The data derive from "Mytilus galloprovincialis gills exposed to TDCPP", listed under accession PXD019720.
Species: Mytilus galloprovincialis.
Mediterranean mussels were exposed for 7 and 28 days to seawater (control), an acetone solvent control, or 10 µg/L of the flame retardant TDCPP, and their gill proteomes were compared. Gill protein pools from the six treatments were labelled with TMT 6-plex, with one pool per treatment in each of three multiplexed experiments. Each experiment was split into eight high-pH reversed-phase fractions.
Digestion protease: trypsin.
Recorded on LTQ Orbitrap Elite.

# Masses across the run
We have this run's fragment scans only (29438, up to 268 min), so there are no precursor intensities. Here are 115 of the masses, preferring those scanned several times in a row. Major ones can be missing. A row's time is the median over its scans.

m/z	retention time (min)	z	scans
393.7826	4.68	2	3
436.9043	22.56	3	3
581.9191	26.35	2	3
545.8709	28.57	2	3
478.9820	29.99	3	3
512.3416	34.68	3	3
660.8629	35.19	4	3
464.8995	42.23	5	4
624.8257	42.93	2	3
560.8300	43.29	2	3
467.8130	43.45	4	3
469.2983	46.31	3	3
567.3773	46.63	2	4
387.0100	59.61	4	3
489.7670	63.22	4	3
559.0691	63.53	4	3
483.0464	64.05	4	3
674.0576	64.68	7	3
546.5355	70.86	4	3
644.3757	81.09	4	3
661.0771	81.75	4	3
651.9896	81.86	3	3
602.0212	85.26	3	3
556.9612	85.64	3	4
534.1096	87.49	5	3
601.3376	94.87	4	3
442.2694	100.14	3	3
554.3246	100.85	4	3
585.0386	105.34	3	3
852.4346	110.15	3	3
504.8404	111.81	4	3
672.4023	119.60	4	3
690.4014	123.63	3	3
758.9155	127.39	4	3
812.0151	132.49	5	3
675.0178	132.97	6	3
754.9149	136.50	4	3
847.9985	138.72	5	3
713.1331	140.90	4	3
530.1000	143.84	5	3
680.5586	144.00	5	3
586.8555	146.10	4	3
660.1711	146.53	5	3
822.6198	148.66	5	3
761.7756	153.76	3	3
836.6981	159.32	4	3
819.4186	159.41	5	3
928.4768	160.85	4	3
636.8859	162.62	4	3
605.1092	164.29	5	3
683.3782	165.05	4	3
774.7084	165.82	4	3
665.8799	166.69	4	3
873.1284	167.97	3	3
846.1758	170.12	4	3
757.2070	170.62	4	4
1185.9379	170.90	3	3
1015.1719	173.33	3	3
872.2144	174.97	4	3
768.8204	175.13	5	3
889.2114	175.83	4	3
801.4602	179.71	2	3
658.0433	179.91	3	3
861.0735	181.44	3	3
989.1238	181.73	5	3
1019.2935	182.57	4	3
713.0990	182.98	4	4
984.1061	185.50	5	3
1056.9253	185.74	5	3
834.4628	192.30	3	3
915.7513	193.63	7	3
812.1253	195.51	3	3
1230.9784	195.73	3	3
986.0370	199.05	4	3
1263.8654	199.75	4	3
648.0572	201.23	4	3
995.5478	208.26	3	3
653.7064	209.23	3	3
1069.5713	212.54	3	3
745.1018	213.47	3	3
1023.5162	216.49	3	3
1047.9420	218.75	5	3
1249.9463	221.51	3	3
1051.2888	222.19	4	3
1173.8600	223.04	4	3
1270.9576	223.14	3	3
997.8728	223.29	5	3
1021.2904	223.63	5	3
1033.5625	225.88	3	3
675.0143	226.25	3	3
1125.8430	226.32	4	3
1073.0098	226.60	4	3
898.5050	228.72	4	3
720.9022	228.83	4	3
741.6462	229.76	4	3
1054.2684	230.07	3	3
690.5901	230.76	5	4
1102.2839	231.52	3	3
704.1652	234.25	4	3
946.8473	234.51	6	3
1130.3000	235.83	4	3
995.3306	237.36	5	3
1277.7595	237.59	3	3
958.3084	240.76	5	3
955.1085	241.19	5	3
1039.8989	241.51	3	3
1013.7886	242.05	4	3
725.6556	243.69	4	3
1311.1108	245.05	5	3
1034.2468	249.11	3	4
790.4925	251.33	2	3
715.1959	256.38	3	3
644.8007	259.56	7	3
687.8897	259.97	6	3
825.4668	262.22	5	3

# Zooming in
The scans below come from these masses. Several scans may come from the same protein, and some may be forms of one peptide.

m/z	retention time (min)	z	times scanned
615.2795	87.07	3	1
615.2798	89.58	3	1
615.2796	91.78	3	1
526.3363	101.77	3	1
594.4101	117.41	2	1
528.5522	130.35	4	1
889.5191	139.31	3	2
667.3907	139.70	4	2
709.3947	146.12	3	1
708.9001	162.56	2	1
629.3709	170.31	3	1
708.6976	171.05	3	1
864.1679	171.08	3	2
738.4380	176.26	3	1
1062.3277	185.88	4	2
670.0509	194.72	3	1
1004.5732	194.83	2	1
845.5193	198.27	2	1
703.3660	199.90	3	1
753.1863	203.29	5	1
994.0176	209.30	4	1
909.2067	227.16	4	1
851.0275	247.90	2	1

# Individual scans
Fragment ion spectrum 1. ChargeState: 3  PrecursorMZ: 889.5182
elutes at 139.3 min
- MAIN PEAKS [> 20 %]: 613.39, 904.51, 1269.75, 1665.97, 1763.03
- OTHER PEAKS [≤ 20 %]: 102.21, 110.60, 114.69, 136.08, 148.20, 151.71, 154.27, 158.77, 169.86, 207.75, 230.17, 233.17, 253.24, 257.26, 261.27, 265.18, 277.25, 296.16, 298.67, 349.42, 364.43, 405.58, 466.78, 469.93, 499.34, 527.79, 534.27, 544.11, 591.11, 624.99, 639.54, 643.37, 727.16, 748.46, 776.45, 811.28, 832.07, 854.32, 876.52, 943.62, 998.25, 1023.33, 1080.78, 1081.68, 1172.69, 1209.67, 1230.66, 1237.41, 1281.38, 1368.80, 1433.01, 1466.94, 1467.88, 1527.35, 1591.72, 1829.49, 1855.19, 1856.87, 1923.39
What each peak is: 943.62 (y6), 1172.69 (y9 +GGD), 1269.75 (y10 +P), 1368.80 (y11 +V), 1467.88 (y12 +V), 1665.97 (y14 +PT), 1763.03 (y15 +P), 499.34 (b3 +[TMT6plex]-VGI), 613.39 (b4 +N), 776.45 (b5 +Y), 904.51 (b6 +Q), 748.46 (a5), 296.16 (internal PPT), 136.08 (immonium Y), 230.17 (intact tag)
Sequence: [TMT6plex]-VGINYQPPTVVPGGDLAK[TMT6plex]VQR
Probability correct: 0.99

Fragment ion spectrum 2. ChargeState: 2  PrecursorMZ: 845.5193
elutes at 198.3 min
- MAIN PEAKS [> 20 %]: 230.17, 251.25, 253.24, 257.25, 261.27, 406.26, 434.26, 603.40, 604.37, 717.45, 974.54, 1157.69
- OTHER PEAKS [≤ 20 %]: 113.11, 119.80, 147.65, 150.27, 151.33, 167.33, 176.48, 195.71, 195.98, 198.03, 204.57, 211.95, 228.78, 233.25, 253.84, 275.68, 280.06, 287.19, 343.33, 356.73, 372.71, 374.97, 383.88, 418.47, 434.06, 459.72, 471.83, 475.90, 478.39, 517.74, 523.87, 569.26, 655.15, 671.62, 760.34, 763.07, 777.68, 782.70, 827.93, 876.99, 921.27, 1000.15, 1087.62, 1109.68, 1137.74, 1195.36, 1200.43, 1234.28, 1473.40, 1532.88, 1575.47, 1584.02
What each peak is: 603.40 (y3 +LNK[TMT6plex]), 1157.69 (y8), 287.19 (b1 +[TMT6plex]-G), 434.26 (b2 +F), 604.37 (b4 +VA), 717.45 (b5 +L), 974.54 (b7 +EQ), 1087.62 (b8 +L), 406.26 (a2), 230.17 (intact tag)
Sequence: [TMT6plex]-GFVALEQLLNK[TMT6plex]
Probability correct: 0.99

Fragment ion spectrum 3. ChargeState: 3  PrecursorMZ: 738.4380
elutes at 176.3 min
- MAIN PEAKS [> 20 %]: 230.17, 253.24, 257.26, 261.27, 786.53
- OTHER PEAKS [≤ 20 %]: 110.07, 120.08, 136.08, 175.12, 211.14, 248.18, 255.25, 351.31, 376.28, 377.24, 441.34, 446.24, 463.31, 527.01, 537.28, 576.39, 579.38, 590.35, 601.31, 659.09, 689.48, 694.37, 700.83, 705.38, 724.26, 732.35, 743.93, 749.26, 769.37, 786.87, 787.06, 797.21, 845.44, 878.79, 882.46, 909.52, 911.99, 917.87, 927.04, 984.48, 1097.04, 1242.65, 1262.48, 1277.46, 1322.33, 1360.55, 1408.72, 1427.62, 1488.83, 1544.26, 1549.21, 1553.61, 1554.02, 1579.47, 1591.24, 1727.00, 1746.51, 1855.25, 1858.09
What each peak is: 376.28 (y1 +K[TMT6plex]), 463.31 (y2 +S), 576.39 (y3 +I), 689.48 (y4 +L), 786.53 (y5 +P), 377.24 (b1 +[TMT6plex]-F), 590.35 (b3 +NV), 705.38 (b4 +D), 120.08 (immonium F), 230.17 (intact tag)
Sequence: [TMT6plex]-FNVDMSK[TMT6plex]FPLISK[TMT6plex]
Probability correct: 0.90

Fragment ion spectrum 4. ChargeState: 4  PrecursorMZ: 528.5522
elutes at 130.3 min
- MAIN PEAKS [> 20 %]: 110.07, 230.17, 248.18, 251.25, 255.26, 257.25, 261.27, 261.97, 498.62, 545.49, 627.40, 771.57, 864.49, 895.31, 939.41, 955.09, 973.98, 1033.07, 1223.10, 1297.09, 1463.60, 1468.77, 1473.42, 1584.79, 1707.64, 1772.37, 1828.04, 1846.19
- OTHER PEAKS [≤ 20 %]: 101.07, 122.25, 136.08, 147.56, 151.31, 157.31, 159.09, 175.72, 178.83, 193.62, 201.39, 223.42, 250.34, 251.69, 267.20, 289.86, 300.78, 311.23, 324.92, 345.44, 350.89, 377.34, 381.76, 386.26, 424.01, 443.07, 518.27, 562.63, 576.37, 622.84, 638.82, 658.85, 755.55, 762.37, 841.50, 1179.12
What each peak is: no ion series assigned
Sequence: unassigned

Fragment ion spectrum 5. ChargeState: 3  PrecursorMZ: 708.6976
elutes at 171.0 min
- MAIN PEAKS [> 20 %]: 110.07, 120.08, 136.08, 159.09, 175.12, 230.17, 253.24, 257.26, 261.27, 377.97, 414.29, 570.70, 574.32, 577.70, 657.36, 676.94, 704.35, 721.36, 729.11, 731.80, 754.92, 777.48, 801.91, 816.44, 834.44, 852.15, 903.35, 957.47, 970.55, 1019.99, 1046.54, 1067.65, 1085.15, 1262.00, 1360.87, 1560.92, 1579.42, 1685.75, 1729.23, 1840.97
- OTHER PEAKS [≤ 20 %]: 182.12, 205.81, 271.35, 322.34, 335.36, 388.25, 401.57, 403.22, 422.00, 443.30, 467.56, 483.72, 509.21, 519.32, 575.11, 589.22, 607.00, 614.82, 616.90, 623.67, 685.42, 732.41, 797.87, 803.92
What each peak is: 175.12 (y1 +R), 816.44 (y7), 414.29 (b2 +[TMT6plex]-AL), 574.32 (b3 +C[Carbamidomethyl]), 721.36 (b4 +M[Oxidation]), 834.44 (b5 +L), 657.36 (b4-CH4SO), 159.09 (immonium W), 230.17 (intact tag)
Sequence: [TMT6plex]-ALC[Carbamidomethyl]M[Oxidation]LSNTTAIAEAWAR
Probability correct: 0.90

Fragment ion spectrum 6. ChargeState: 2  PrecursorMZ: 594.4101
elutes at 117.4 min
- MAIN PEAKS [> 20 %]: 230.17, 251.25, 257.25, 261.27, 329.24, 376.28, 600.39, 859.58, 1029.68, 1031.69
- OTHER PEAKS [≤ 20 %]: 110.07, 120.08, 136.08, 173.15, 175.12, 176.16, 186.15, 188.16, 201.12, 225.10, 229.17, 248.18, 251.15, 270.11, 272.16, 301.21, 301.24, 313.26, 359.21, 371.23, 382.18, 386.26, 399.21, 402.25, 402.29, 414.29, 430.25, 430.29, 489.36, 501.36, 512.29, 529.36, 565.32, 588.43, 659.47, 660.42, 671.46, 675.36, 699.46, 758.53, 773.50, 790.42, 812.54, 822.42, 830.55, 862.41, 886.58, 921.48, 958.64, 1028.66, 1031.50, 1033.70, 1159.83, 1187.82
What each peak is: 376.28 (y1 +K[TMT6plex]), 489.36 (y2 +L), 588.43 (y3 +V), 659.47 (y4 +A), 758.53 (y5 +V), 859.58 (y6 +T), 329.24 (b1 +[TMT6plex]-V), 430.29 (b2 +T), 529.36 (b3 +V), 600.39 (b4 +A), 699.46 (b5 +V), 812.54 (b6 +L), 301.24 (a1), 402.29 (a2), 501.36 (a3), 671.46 (a5), 1187.82 (precursor), 272.16 (internal TVA), 371.23 (internal TVAV), 230.17 (intact tag)
Sequence: [TMT6plex]-VTVAVLK[TMT6plex]
Probability correct: 0.90

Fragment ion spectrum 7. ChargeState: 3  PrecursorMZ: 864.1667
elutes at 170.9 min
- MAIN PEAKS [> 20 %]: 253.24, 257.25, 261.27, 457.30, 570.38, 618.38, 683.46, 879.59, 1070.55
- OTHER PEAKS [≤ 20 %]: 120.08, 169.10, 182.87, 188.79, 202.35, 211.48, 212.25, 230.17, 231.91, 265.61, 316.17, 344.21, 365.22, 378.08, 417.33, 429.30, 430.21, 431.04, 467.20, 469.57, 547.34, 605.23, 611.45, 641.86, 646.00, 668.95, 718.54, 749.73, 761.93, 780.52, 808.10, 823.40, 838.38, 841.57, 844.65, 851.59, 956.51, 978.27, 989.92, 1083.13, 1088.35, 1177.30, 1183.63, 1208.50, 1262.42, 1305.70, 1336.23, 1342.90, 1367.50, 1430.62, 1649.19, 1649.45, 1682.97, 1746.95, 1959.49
What each peak is: 547.34 (y3 +GNK[TMT6plex]), 618.38 (y4 +A), 956.51 (y8), 1070.55 (y9 +N), 1183.63 (y10 +I), 641.86 (y11^2+ +V), 344.21 (b1 +[TMT6plex]-N), 457.30 (b2 +L), 570.38 (b3 +I), 683.46 (b4 +L), 780.52 (b5 +P), 879.59 (b6 +V), 429.30 (a2), 851.59 (a6), 169.10 (internal PA), 316.17 (internal PAF), 365.22 (internal PVPA), 430.21 (internal PAFN), 120.08 (immonium F), 230.17 (intact tag)
Sequence: [TMT6plex]-NLILPVPAFNVINGGSHAGNK[TMT6plex]
Probability correct: 0.99

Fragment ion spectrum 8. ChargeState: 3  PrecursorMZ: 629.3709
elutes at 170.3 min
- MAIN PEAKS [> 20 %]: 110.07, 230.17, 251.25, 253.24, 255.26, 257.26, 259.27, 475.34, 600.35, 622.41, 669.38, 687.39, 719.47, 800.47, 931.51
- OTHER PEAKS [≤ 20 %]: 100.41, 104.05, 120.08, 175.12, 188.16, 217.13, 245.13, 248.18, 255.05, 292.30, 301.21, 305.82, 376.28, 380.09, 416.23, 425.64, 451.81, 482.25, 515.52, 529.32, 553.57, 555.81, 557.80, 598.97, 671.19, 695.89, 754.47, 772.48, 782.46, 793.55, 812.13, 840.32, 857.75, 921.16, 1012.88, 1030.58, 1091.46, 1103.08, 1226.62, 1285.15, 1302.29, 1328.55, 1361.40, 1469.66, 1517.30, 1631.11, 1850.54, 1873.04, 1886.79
What each peak is: 376.28 (y1 +K[TMT6plex]), 475.34 (y2 +V), 622.41 (y3 +F), 719.47 (y4 +P), 301.21 (b1 +[TMT6plex]-A), 416.23 (b2 +D), 529.32 (b3 +L), 600.35 (b4 +A), 687.39 (b5 +S), 800.47 (b6 +L), 931.51 (b7 +M), 1030.58 (b8 +V), 669.38 (b5-H2O), 782.46 (b6-H2O), 772.48 (a6), 217.13 (internal PF-CO), 245.13 (internal PF), 104.05 (immonium M), 110.07 (immonium H), 120.08 (immonium F), 230.17 (intact tag)
Sequence: [TMT6plex]-ADLASLMVHPFVK[TMT6plex]
Probability correct: 0.99

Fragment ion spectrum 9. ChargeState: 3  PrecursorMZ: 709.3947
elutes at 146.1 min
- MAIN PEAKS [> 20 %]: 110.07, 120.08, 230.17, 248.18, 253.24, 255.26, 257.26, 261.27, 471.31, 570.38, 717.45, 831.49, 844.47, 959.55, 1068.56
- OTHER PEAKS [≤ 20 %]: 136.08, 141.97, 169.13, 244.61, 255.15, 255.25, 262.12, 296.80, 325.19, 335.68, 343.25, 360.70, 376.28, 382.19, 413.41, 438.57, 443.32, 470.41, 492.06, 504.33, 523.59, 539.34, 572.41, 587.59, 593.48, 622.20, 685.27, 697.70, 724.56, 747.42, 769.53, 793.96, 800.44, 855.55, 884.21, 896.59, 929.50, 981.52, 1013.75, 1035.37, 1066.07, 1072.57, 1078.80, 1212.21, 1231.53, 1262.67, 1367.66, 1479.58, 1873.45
What each peak is: 747.42 (y6), 844.47 (y7 +P), 981.52 (y8 +H), 1068.56 (y9 +S), 343.25 (b1 +[TMT6plex]-L), 471.31 (b3 +GA), 570.38 (b4 +V), 717.45 (b5 +F), 831.49 (b6 +N), 959.55 (b7 +Q), 255.15 (y2-NH3), 443.32 (a3), 262.12 (internal FN), 325.19 (internal PVQ), 110.07 (immonium H), 120.08 (immonium F), 230.17 (intact tag)
Sequence: [TMT6plex]-LGAVFNQVSHPVQFTPR
Probability correct: 0.99

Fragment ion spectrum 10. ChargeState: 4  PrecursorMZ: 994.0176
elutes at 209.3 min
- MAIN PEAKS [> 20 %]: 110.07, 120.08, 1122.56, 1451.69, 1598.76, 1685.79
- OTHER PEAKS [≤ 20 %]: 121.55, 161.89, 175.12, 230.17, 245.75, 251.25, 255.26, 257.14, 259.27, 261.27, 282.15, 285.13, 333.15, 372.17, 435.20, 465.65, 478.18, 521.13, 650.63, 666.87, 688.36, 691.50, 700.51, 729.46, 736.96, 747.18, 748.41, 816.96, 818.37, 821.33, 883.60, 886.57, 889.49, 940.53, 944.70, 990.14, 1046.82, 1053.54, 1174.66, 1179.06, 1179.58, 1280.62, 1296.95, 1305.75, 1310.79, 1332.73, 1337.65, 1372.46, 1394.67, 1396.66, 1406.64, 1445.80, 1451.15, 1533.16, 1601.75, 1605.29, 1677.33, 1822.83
What each peak is: 175.12 (y1 +R), 435.20 (y3 +ME), 748.41 (y6 +SLL), 1053.54 (y9 +GFT), 1122.56 (y10 +S[Dehydrated]), 1179.58 (y11 +G), 1280.62 (y12 +T), 1337.65 (y13 +G), 1394.67 (y14 +G), 1451.69 (y15 +G), 1598.76 (y16 +F), 1685.79 (y17 +S), 1822.83 (y18 +H), 1601.75 (y30^2+), 700.51 (b2 +[TMT6plex]-K[TMT6plex]L), 886.57 (b4 +AD), 1174.66 (b6 +QC[Carbamidomethyl]), 1332.73 (b8 +TG), 666.87 (b8^2+), 1445.80 (b9 +L), 889.49 (b12^2+ +QGF), 257.14 (internal FH-CO), 285.13 (internal FH), 333.15 (internal QGF), 372.17 (internal FHS), 110.07 (immonium H), 120.08 (immonium F), 230.17 (intact tag)
Sequence: [TMT6plex]-K[TMT6plex]LADQC[Carbamidomethyl]TGLQGFLIFHSFGGGTGS[Dehydrated]GFTSLLMER
Probability correct: 0.85

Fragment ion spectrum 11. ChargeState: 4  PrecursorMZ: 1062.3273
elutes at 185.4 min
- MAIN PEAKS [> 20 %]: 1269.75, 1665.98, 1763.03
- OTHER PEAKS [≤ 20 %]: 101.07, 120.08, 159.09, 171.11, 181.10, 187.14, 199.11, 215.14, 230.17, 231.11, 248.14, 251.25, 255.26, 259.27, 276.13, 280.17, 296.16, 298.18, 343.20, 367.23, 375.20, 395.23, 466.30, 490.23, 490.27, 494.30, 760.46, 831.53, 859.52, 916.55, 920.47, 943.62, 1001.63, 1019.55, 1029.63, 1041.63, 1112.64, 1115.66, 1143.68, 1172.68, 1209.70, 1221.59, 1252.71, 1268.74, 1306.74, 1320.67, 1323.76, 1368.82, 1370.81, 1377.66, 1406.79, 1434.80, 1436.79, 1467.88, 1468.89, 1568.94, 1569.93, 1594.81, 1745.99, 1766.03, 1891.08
Compared with scan 1, this peptide measures about 1579.75 Da heavier. Shared peaks include scan 1's y6, y9, y10, y11, y12, y14 and y15.
What each peak is: 943.62 (y6), 1115.66 (y8 +GD), 1172.68 (y9 +G), 1269.75 (y10 +P), 1368.82 (y11 +V), 1467.88 (y12 +V), 1568.94 (y13 +T), 1665.98 (y14 +P), 1763.03 (y15 +P), 1891.08 (y16 +Q), 215.14 (b2 +TI), 343.20 (b3 +Q), 490.27 (b4 +F), 1594.81 (b27^2+), 1041.63 (y7-NH3), 1252.71 (y10-NH3), 1745.99 (y15-NH3), 187.14 (a2), 171.11 (internal GI), 181.10 (internal PT-H2O), 199.11 (internal PT), 248.14 (internal QF-CO), 276.13 (internal QF), 280.17 (internal PTV-H2O), 296.16 (internal PPT), 298.18 (internal PTV), 375.20 (internal QFV), 395.23 (internal PPTV), 490.23 (internal QFVD), 494.30 (internal PPTVV), 760.46 (internal PTGFK[TMT6plex]), 859.52 (internal PTGFK[TMT6plex]V), 101.07 (immonium Q), 120.08 (immonium F), 159.09 (immonium W), 230.17 (intact tag), 1468.89 (y12 iso1)
Sequence: TIQFVDWC[Carbamidomethyl]PTGFK[TMT6plex]VGINYQPPTVVPGGDLAK[TMT6plex]VQR
Probability correct: 0.90

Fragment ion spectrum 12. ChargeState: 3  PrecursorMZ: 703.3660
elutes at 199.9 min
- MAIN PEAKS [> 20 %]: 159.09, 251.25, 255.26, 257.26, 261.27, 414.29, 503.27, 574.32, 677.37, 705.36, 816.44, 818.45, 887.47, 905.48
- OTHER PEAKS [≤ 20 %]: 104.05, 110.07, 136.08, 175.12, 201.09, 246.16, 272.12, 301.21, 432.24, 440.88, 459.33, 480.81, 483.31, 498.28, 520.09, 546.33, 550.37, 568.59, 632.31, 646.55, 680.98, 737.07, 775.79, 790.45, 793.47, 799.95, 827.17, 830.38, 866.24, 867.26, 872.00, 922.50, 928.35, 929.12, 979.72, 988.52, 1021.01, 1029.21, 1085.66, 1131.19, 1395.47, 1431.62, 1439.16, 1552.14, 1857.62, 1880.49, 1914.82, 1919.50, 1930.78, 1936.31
Compared with scan 5, this peptide measures about 15.99 Da lighter. Recurring here: that scan's b2, b3, y1 and y7. Shifted by that mass: that scan's b4 to 705.36, b5 to 818.45.
What each peak is: 175.12 (y1 +R), 246.16 (y2 +A), 432.24 (y3 +W), 503.27 (y4 +A), 632.31 (y5 +E), 816.44 (y7 +IA), 887.47 (y8 +A), 988.52 (y9 +T), 301.21 (b1 +[TMT6plex]-A), 414.29 (b2 +L), 574.32 (b3 +C[Carbamidomethyl]), 705.36 (b4 +M), 818.45 (b5 +L), 905.48 (b6 +S), 546.33 (a3), 677.37 (a4), 790.45 (a5), 201.09 (internal AE), 272.12 (internal AEA), 104.05 (immonium M), 159.09 (immonium W)
Sequence: [TMT6plex]-ALC[Carbamidomethyl]MLSNTTAIAEAWAR
Probability correct: 0.99

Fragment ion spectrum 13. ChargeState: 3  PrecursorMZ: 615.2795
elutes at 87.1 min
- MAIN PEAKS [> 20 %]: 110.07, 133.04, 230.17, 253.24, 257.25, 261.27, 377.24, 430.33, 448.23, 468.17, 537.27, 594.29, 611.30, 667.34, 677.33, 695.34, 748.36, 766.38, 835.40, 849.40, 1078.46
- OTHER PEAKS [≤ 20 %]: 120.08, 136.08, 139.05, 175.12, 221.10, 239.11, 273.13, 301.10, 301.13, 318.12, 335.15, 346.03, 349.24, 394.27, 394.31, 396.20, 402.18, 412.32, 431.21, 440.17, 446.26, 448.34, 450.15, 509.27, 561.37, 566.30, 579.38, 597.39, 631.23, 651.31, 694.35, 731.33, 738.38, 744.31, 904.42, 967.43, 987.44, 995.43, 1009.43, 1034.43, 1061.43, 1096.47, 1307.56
What each peak is: 175.12 (y1 +R), 335.15 (y2 +C[Carbamidomethyl]), 448.23 (y3 +L), 611.30 (y4 +Y), 748.36 (y5 +H), 849.40 (y6 +T), 1009.43 (y7 +C[Carbamidomethyl]), 1078.46 (y8 +S[Dehydrated]), 1307.56 (y11 +GTA), 377.24 (b1 +[TMT6plex]-F), 537.27 (b2 +C[Carbamidomethyl]), 594.29 (b3 +G), 695.34 (b4 +T), 766.38 (b5 +A), 835.40 (b6 +S[Dehydrated]), 995.43 (b7 +C[Carbamidomethyl]), 1096.47 (b8 +T), 318.12 (y2-NH3), 431.21 (y3-NH3), 731.33 (y5-NH3), 1061.43 (y8-NH3), 677.33 (b4-H2O), 349.24 (a1), 509.27 (a2), 566.30 (a3), 667.34 (a4), 738.38 (a5), 967.43 (a7), 221.10 (internal TH-H2O), 239.11 (internal TH), 273.13 (internal HY-CO), 301.10 (internal AS[Dehydrated]C[Carbamidomethyl]), 301.13 (internal HY), 402.18 (internal THY), 468.17 (internal S[Dehydrated]C[Carbamidomethyl]TH), 110.07 (immonium H), 120.08 (immonium F), 133.04 (immonium C(cam)), 136.08 (immonium Y), 230.17 (intact tag)
Sequence: [TMT6plex]-FC[Carbamidomethyl]GTAS[Dehydrated]C[Carbamidomethyl]THYLC[Carbamidomethyl]R
Probability correct: 0.90

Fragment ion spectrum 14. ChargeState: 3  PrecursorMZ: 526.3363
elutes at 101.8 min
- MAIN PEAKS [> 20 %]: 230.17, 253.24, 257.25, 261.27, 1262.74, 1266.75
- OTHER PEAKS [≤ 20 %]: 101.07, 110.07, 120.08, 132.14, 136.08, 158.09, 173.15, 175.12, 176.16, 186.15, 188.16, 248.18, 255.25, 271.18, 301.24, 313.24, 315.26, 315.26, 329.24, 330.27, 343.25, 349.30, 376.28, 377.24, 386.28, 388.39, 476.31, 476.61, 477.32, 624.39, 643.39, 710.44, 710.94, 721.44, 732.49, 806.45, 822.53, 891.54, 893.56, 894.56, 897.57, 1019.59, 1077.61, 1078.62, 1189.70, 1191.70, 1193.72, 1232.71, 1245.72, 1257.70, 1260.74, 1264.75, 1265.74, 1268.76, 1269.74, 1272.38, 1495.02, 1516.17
What each peak is: 175.12 (y1 +R), 643.39 (y5), 806.45 (y6 +Y), 343.25 (b1 +[TMT6plex]-L), 386.28 (b3^2+ +AK[TMT6plex]), 158.09 (y1-NH3), 271.18 (y2-NH3), 315.26 (a1), 101.07 (immonium Q), 136.08 (immonium Y), 230.17 (intact tag)
Sequence: [TMT6plex]-LAK[TMT6plex]YNQILR
Probability correct: 0.90

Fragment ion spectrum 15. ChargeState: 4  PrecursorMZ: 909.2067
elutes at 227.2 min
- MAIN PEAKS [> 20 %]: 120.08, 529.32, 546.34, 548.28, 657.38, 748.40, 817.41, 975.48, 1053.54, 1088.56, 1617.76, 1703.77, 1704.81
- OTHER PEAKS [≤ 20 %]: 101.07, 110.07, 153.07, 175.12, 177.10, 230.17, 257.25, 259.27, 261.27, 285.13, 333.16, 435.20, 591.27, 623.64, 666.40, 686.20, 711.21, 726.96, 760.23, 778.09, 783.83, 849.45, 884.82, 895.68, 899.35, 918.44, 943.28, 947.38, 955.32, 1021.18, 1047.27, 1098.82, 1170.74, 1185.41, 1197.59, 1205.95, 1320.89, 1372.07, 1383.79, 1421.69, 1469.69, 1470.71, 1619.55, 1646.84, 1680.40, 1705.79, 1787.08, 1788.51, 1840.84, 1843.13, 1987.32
Compared with scan 10, this peptide measures about 339.24 Da lighter. The peaks in common include scan 10's y1, y3, y6 and y9.
What each peak is: 175.12 (y1 +R), 435.20 (y3 +ME), 548.28 (y4 +L), 748.40 (y6 +SL), 849.45 (y7 +T), 1053.54 (y9 +GF), 1197.59 (y11 +GS), 1469.69 (y15), 1840.84 (y18 +HSF), 529.32 (b3 +[TMT6plex]-LAD), 657.38 (b4 +Q), 817.41 (b5 +C[Carbamidomethyl]), 918.44 (b6 +T), 975.48 (b7 +G), 1088.56 (b8 +L), 285.13 (internal FH), 333.16 (internal QGF), 101.07 (immonium Q), 110.07 (immonium H), 120.08 (immonium F), 230.17 (intact tag)
Sequence: [TMT6plex]-LADQC[Carbamidomethyl]TGLQGFLIFHSFGGGTGSGFTSLLMER
Probability correct: 0.99

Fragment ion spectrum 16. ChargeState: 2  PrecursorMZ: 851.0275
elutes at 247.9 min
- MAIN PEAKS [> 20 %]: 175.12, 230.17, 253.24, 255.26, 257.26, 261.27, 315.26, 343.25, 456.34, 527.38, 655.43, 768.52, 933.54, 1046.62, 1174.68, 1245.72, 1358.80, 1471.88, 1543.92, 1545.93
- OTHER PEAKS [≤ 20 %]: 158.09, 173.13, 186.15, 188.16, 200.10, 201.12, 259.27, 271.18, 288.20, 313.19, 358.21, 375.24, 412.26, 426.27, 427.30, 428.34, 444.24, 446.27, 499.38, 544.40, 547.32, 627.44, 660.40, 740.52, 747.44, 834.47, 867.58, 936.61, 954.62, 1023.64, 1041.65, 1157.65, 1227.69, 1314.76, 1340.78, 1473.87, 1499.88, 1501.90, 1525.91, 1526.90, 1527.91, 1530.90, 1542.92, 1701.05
What each peak is: 175.12 (y1 +R), 288.20 (y2 +L), 375.24 (y3 +S), 446.27 (y4 +A), 547.32 (y5 +T), 660.40 (y6 +I), 747.44 (y7 +S), 834.47 (y8 +S), 933.54 (y9 +V), 1046.62 (y10 +I), 1174.68 (y11 +Q), 1245.72 (y12 +A), 1358.80 (y13 +I), 343.25 (b1 +[TMT6plex]-L), 456.34 (b2 +I), 527.38 (b3 +A), 655.43 (b4 +Q), 768.52 (b5 +I), 867.58 (b6 +V), 954.62 (b7 +S), 1041.65 (b8 +S), 158.09 (y1-NH3), 271.18 (y2-NH3), 358.21 (y3-NH3), 1157.65 (y11-NH3), 936.61 (b7-H2O), 1023.64 (b8-H2O), 315.26 (a1), 428.34 (a2), 499.38 (a3), 627.44 (a4), 740.52 (a5), 1701.05 (precursor), 173.13 (internal SI-CO), 200.10 (internal AQ), 201.12 (internal SI), 313.19 (internal IAQ), 412.26 (internal AQIV), 426.27 (internal IAQI), 230.17 (intact tag)
Sequence: [TMT6plex]-LIAQIVSSITASLR
Probability correct: 0.99

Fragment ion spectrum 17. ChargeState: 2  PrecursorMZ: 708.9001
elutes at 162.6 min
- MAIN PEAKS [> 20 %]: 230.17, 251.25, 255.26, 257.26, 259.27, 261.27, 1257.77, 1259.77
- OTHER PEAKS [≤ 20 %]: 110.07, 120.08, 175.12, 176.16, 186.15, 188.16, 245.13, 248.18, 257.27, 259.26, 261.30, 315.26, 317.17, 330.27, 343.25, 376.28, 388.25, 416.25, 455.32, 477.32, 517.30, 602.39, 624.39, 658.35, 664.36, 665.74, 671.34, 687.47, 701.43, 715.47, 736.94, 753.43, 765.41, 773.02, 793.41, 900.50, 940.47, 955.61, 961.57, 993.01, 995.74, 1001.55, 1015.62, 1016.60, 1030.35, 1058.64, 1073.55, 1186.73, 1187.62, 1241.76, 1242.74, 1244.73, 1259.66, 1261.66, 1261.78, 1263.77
What each peak is: 376.28 (y1 +K[TMT6plex]), 477.32 (y2 +T), 624.39 (y3 +F), 753.43 (y4 +E), 900.50 (y5 +F), 1001.55 (y6 +T), 416.25 (b1 +[TMT6plex]-W), 517.30 (b2 +T), 664.36 (b3 +F), 793.41 (b4 +E), 940.47 (b5 +F), 388.25 (a1), 765.41 (a4), 120.08 (immonium F), 230.17 (intact tag)
Sequence: [TMT6plex]-WTFEFTK[TMT6plex]
Probability correct: 0.90

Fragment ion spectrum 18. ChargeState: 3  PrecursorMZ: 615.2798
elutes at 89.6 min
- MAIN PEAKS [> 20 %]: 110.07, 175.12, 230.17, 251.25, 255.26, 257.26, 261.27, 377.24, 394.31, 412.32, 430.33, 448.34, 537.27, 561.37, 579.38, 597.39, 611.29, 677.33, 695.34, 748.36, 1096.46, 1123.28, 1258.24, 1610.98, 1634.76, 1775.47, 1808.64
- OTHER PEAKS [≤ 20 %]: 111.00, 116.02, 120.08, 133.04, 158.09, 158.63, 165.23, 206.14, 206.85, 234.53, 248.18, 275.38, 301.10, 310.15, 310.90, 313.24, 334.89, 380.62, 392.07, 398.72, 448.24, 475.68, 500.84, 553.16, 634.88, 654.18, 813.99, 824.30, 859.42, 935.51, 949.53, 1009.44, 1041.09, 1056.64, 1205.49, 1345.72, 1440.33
What each peak is: 175.12 (y1 +R), 448.24 (y3 +LC[Carbamidomethyl]), 611.29 (y4 +Y), 748.36 (y5 +H), 1009.44 (y7 +C[Carbamidomethyl]T), 377.24 (b1 +[TMT6plex]-F), 537.27 (b2 +C[Carbamidomethyl]), 695.34 (b4 +GT), 158.09 (y1-NH3), 677.33 (b4-H2O), 301.10 (internal AS[Dehydrated]C[Carbamidomethyl]), 110.07 (immonium H), 120.08 (immonium F), 133.04 (immonium C(cam)), 230.17 (intact tag)
Sequence: [TMT6plex]-FC[Carbamidomethyl]GTAS[Dehydrated]C[Carbamidomethyl]THYLC[Carbamidomethyl]R
Probability correct: 0.45
Could also be: [TMT6plex]-FC[Carbamidomethyl]GT[Dehydrated]ASC[Carbamidomethyl]THYLC[Carbamidomethyl]R 0.30
Localization is not certain.

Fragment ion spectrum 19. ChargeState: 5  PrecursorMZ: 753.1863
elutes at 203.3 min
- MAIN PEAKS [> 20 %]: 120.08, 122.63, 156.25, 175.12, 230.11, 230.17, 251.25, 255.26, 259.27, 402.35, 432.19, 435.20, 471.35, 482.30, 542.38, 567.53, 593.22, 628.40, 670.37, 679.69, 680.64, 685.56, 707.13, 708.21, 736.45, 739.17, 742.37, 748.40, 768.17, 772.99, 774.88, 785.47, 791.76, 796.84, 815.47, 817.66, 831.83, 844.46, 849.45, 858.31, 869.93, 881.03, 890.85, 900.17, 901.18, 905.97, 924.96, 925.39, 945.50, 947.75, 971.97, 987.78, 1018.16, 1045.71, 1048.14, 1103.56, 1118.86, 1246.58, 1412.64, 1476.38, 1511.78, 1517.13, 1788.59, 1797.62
Compared with scan 15, the neutral mass is about 128.10 Da heavier. The peaks in common include that scan's y1, y3, y6 and y7. Shifted by that mass: scan 15's b4 to 785.47 (b5 here), b5 to 945.50 (b6 here), b7 to 1103.56 (b8 here).
What each peak is: 175.12 (y1 +R), 435.20 (y3 +ME), 748.40 (y6 +SLL), 849.45 (y7 +T), 471.35 (b2 +K[TMT6plex]L), 542.38 (b3 +A), 785.47 (b5 +DQ), 945.50 (b6 +C[Carbamidomethyl]), 1103.56 (b8 +TG), 432.19 (internal C[Carbamidomethyl]TGL), 120.08 (immonium F), 230.17 (intact tag)
Sequence: K[TMT6plex]LADQC[Carbamidomethyl]TGLQGFLIFHSFGGGTGSGFTSLLMER
Probability correct: 0.85

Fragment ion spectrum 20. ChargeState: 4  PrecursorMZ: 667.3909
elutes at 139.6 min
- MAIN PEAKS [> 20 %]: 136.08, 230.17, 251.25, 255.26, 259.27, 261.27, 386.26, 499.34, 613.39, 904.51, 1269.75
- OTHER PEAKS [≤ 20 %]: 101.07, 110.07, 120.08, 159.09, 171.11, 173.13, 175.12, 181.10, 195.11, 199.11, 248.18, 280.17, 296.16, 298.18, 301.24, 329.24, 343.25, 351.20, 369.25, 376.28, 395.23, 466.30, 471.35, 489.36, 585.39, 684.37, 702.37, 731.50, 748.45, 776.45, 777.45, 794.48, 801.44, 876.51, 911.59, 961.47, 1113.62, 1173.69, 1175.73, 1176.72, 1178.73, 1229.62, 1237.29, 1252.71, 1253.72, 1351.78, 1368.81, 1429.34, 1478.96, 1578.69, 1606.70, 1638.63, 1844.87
Same neutral mass as scan 1, in a different charge state and at about the same time. Shared peaks include scan 1's b3, b4, b5, b6, y10 and y11.
What each peak is: 175.12 (y1 +R), 1269.75 (y10), 1368.81 (y11 +V), 329.24 (b1 +[TMT6plex]-V), 386.26 (b2 +G), 499.34 (b3 +I), 613.39 (b4 +N), 776.45 (b5 +Y), 904.51 (b6 +Q), 1252.71 (y10-NH3), 1351.78 (y11-NH3), 1173.69 (b19-H2O^2+), 301.24 (a1), 471.35 (a3), 585.39 (a4), 748.45 (a5), 876.51 (a6), 280.17 (internal PTV-H2O), 296.16 (internal PPT), 298.18 (internal PTV), 395.23 (internal PPTV), 101.07 (immonium Q), 136.08 (immonium Y), 230.17 (intact tag), 1253.72 (y10-NH3 iso1)
Sequence: [TMT6plex]-VGINYQPPTVVPGGDLAK[TMT6plex]VQR
Probability correct: 0.90

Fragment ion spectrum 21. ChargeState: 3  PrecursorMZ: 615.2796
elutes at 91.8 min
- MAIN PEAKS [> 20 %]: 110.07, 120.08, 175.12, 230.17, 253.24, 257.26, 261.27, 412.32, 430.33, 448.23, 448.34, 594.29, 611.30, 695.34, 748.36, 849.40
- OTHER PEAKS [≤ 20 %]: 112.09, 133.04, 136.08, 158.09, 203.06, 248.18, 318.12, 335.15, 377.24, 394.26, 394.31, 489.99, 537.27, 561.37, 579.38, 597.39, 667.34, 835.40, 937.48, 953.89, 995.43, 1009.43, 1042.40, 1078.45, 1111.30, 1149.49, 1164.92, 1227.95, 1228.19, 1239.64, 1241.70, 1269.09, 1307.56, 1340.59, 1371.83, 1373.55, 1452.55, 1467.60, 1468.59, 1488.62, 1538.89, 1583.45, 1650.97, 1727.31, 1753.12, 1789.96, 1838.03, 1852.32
The same precursor as scan 13, but 5 min later. Recurring here: scan 13's y2, y3, y4, y5, y6, y7, y8 and y11.
What each peak is: 175.12 (y1 +R), 335.15 (y2 +C[Carbamidomethyl]), 448.23 (y3 +L), 611.30 (y4 +Y), 748.36 (y5 +H), 849.40 (y6 +T), 1009.43 (y7 +C[Carbamidomethyl]), 1078.45 (y8 +S[Dehydrated]), 1149.49 (y9 +A), 1307.56 (y11 +GT), 1467.60 (y12 +C[Carbamidomethyl]), 377.24 (b1 +[TMT6plex]-F), 537.27 (b2 +C[Carbamidomethyl]), 594.29 (b3 +G), 695.34 (b4 +T), 835.40 (b6 +AS[Dehydrated]), 995.43 (b7 +C[Carbamidomethyl]), 158.09 (y1-NH3), 318.12 (y2-NH3), 667.34 (a4), 110.07 (immonium H), 112.09 (immonium R-NH3), 120.08 (immonium F), 133.04 (immonium C(cam)), 136.08 (immonium Y), 230.17 (intact tag)
Sequence: [TMT6plex]-FC[Carbamidomethyl]GTAS[Dehydrated]C[Carbamidomethyl]THYLC[Carbamidomethyl]R
Probability correct: 0.90

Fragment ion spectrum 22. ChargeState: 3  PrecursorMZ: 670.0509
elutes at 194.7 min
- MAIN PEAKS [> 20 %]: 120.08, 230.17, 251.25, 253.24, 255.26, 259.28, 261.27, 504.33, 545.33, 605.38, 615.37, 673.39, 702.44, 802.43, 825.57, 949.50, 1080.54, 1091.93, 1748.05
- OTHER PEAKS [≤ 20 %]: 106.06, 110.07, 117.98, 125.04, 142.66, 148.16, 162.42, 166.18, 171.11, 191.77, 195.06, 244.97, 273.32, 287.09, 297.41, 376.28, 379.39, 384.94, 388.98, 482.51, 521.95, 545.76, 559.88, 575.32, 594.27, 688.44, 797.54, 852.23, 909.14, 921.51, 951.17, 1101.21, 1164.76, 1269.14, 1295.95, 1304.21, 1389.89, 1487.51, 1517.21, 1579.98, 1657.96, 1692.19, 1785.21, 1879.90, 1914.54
What each peak is: 376.28 (y1 +K[TMT6plex]), 504.33 (y3 +GA), 605.38 (y4 +T), 702.44 (y5 +P), 545.33 (b3 +[TMT6plex]-LAM), 673.39 (b4 +Q), 802.43 (b5 +E), 949.50 (b6 +F), 1080.54 (b7 +M), 921.51 (a6), 120.08 (immonium F), 230.17 (intact tag)
Sequence: [TMT6plex]-LAMQEFMILPTGAK[TMT6plex]
Probability correct: 0.99

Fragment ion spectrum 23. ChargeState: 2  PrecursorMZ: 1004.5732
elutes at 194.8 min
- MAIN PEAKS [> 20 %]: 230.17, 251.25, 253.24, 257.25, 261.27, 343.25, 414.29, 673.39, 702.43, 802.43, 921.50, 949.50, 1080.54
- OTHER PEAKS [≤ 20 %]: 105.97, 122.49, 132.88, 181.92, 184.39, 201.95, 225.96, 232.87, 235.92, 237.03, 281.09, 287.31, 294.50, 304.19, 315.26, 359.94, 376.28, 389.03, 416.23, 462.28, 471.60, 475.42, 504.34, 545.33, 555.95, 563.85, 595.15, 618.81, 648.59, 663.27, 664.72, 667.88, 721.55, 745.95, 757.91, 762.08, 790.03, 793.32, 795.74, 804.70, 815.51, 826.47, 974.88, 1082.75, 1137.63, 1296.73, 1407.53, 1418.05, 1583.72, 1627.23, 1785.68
The same neutral mass as scan 22, at another charge and at about the same time. The peaks in common include that scan's b3, b4, b5, b6, b7, y1, y3 and y5.
What each peak is: 376.28 (y1 +K[TMT6plex]), 504.34 (y3 +GA), 702.43 (y5 +PT), 815.51 (y6 +L), 343.25 (b1 +[TMT6plex]-L), 414.29 (b2 +A), 545.33 (b3 +M), 673.39 (b4 +Q), 802.43 (b5 +E), 949.50 (b6 +F), 1080.54 (b7 +M), 315.26 (a1), 921.50 (a6), 230.17 (intact tag)
Sequence: [TMT6plex]-LAMQEFMILPTGAK[TMT6plex]
Probability correct: 0.99

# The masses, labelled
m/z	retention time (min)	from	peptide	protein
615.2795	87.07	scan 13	[TMT6plex]-FC[Carbamidomethyl]GTAS[Dehydrated]C[Carbamidomethyl]THYLC[Carbamidomethyl]R	Myticin A protein (A0A8B6EGG6)
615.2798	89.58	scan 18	[TMT6plex]-FC[Carbamidomethyl]GTAS[Dehydrated]C[Carbamidomethyl]THYLC[Carbamidomethyl]R (only a guess)	Myticin A protein (A0A8B6EGG6), if the peptide is right
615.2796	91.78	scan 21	[TMT6plex]-FC[Carbamidomethyl]GTAS[Dehydrated]C[Carbamidomethyl]THYLC[Carbamidomethyl]R	Myticin A protein (A0A8B6EGG6)
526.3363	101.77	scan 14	[TMT6plex]-LAK[TMT6plex]YNQILR	Enolase (A0A8B6C2P9)
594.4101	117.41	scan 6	[TMT6plex]-VTVAVLK[TMT6plex]	mitogen-activated protein kinase kinase (A0A8B6CWY2)
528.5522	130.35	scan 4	unknown	-
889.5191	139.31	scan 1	[TMT6plex]-VGINYQPPTVVPGGDLAK[TMT6plex]VQR	Tubulin alpha chain (A0A8B6E981)
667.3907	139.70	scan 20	[TMT6plex]-VGINYQPPTVVPGGDLAK[TMT6plex]VQR	Tubulin alpha chain (A0A8B6E981)
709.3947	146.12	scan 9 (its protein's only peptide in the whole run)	[TMT6plex]-LGAVFNQVSHPVQFTPR	Splicing factor 3B subunit 3 (A0A8B6HHU2) (rests on one peptide)
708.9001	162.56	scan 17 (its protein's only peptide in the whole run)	[TMT6plex]-WTFEFTK[TMT6plex]	Lipocalin/cytosolic fatty-acid binding domain-containing protein (A0A8B6DQX4) (rests on one peptide)
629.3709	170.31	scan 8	[TMT6plex]-ADLASLMVHPFVK[TMT6plex]	mitogen-activated protein kinase kinase (A0A8B6CWY2)
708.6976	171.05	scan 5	[TMT6plex]-ALC[Carbamidomethyl]M[Oxidation]LSNTTAIAEAWAR	Tubulin alpha chain (A0A8B6E981)
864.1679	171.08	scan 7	[TMT6plex]-NLILPVPAFNVINGGSHAGNK[TMT6plex]	Enolase (A0A8B6C2P9)
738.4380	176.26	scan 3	[TMT6plex]-FNVDMSK[TMT6plex]FPLISK[TMT6plex]	Maleylacetoacetate isomerase (A0A8B6HT34)
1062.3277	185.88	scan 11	TIQFVDWC[Carbamidomethyl]PTGFK[TMT6plex]VGINYQPPTVVPGGDLAK[TMT6plex]VQR	Tubulin alpha chain (A0A8B6E981)
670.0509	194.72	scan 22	[TMT6plex]-LAMQEFMILPTGAK[TMT6plex]	Enolase (A0A8B6C2P9)
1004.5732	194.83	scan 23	[TMT6plex]-LAMQEFMILPTGAK[TMT6plex]	Enolase (A0A8B6C2P9)
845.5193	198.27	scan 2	[TMT6plex]-GFVALEQLLNK[TMT6plex]	Maleylacetoacetate isomerase (A0A8B6HT34)
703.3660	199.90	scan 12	[TMT6plex]-ALC[Carbamidomethyl]MLSNTTAIAEAWAR	Tubulin alpha chain (A0A8B6E981)
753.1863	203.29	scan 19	K[TMT6plex]LADQC[Carbamidomethyl]TGLQGFLIFHSFGGGTGSGFTSLLMER	Tubulin alpha chain (A0A8B6E981)
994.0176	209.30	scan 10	[TMT6plex]-K[TMT6plex]LADQC[Carbamidomethyl]TGLQGFLIFHSFGGGTGS[Dehydrated]GFTSLLMER	Tubulin alpha chain (A0A8B6E981)
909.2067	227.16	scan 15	[TMT6plex]-LADQC[Carbamidomethyl]TGLQGFLIFHSFGGGTGSGFTSLLMER	Tubulin alpha chain (A0A8B6E981)
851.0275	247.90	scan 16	[TMT6plex]-LIAQIVSSITASLR	Tubulin alpha chain (A0A8B6E981)

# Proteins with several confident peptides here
- Scans 1, 5, 10, 11, 12, 15, 16, 19 and 20: 6 peptides of Tubulin alpha chain (MGAL_10B051705, A0A8B6E981). These scans cover residues 124-156, 230-243 and 340-390 of its 451 residues.
- Scans 2 and 3: 2 peptides of Maleylacetoacetate isomerase (MGAL_10B032754, A0A8B6HT34). These scans cover residues 155-165 and 193-205 of its 234 residues.
- Scans 6 and 8: 2 peptides of mitogen-activated protein kinase kinase (MGAL_10B007939, A0A8B6CWY2). These scans cover residues 188-194 and 376-388 of its 414 residues.
- Scans 7, 14, 22 and 23: 3 peptides of Enolase (MGAL_10B060766, A0A8B6C2P9). These scans cover residues 142-176 and 405-413 of its 433 residues.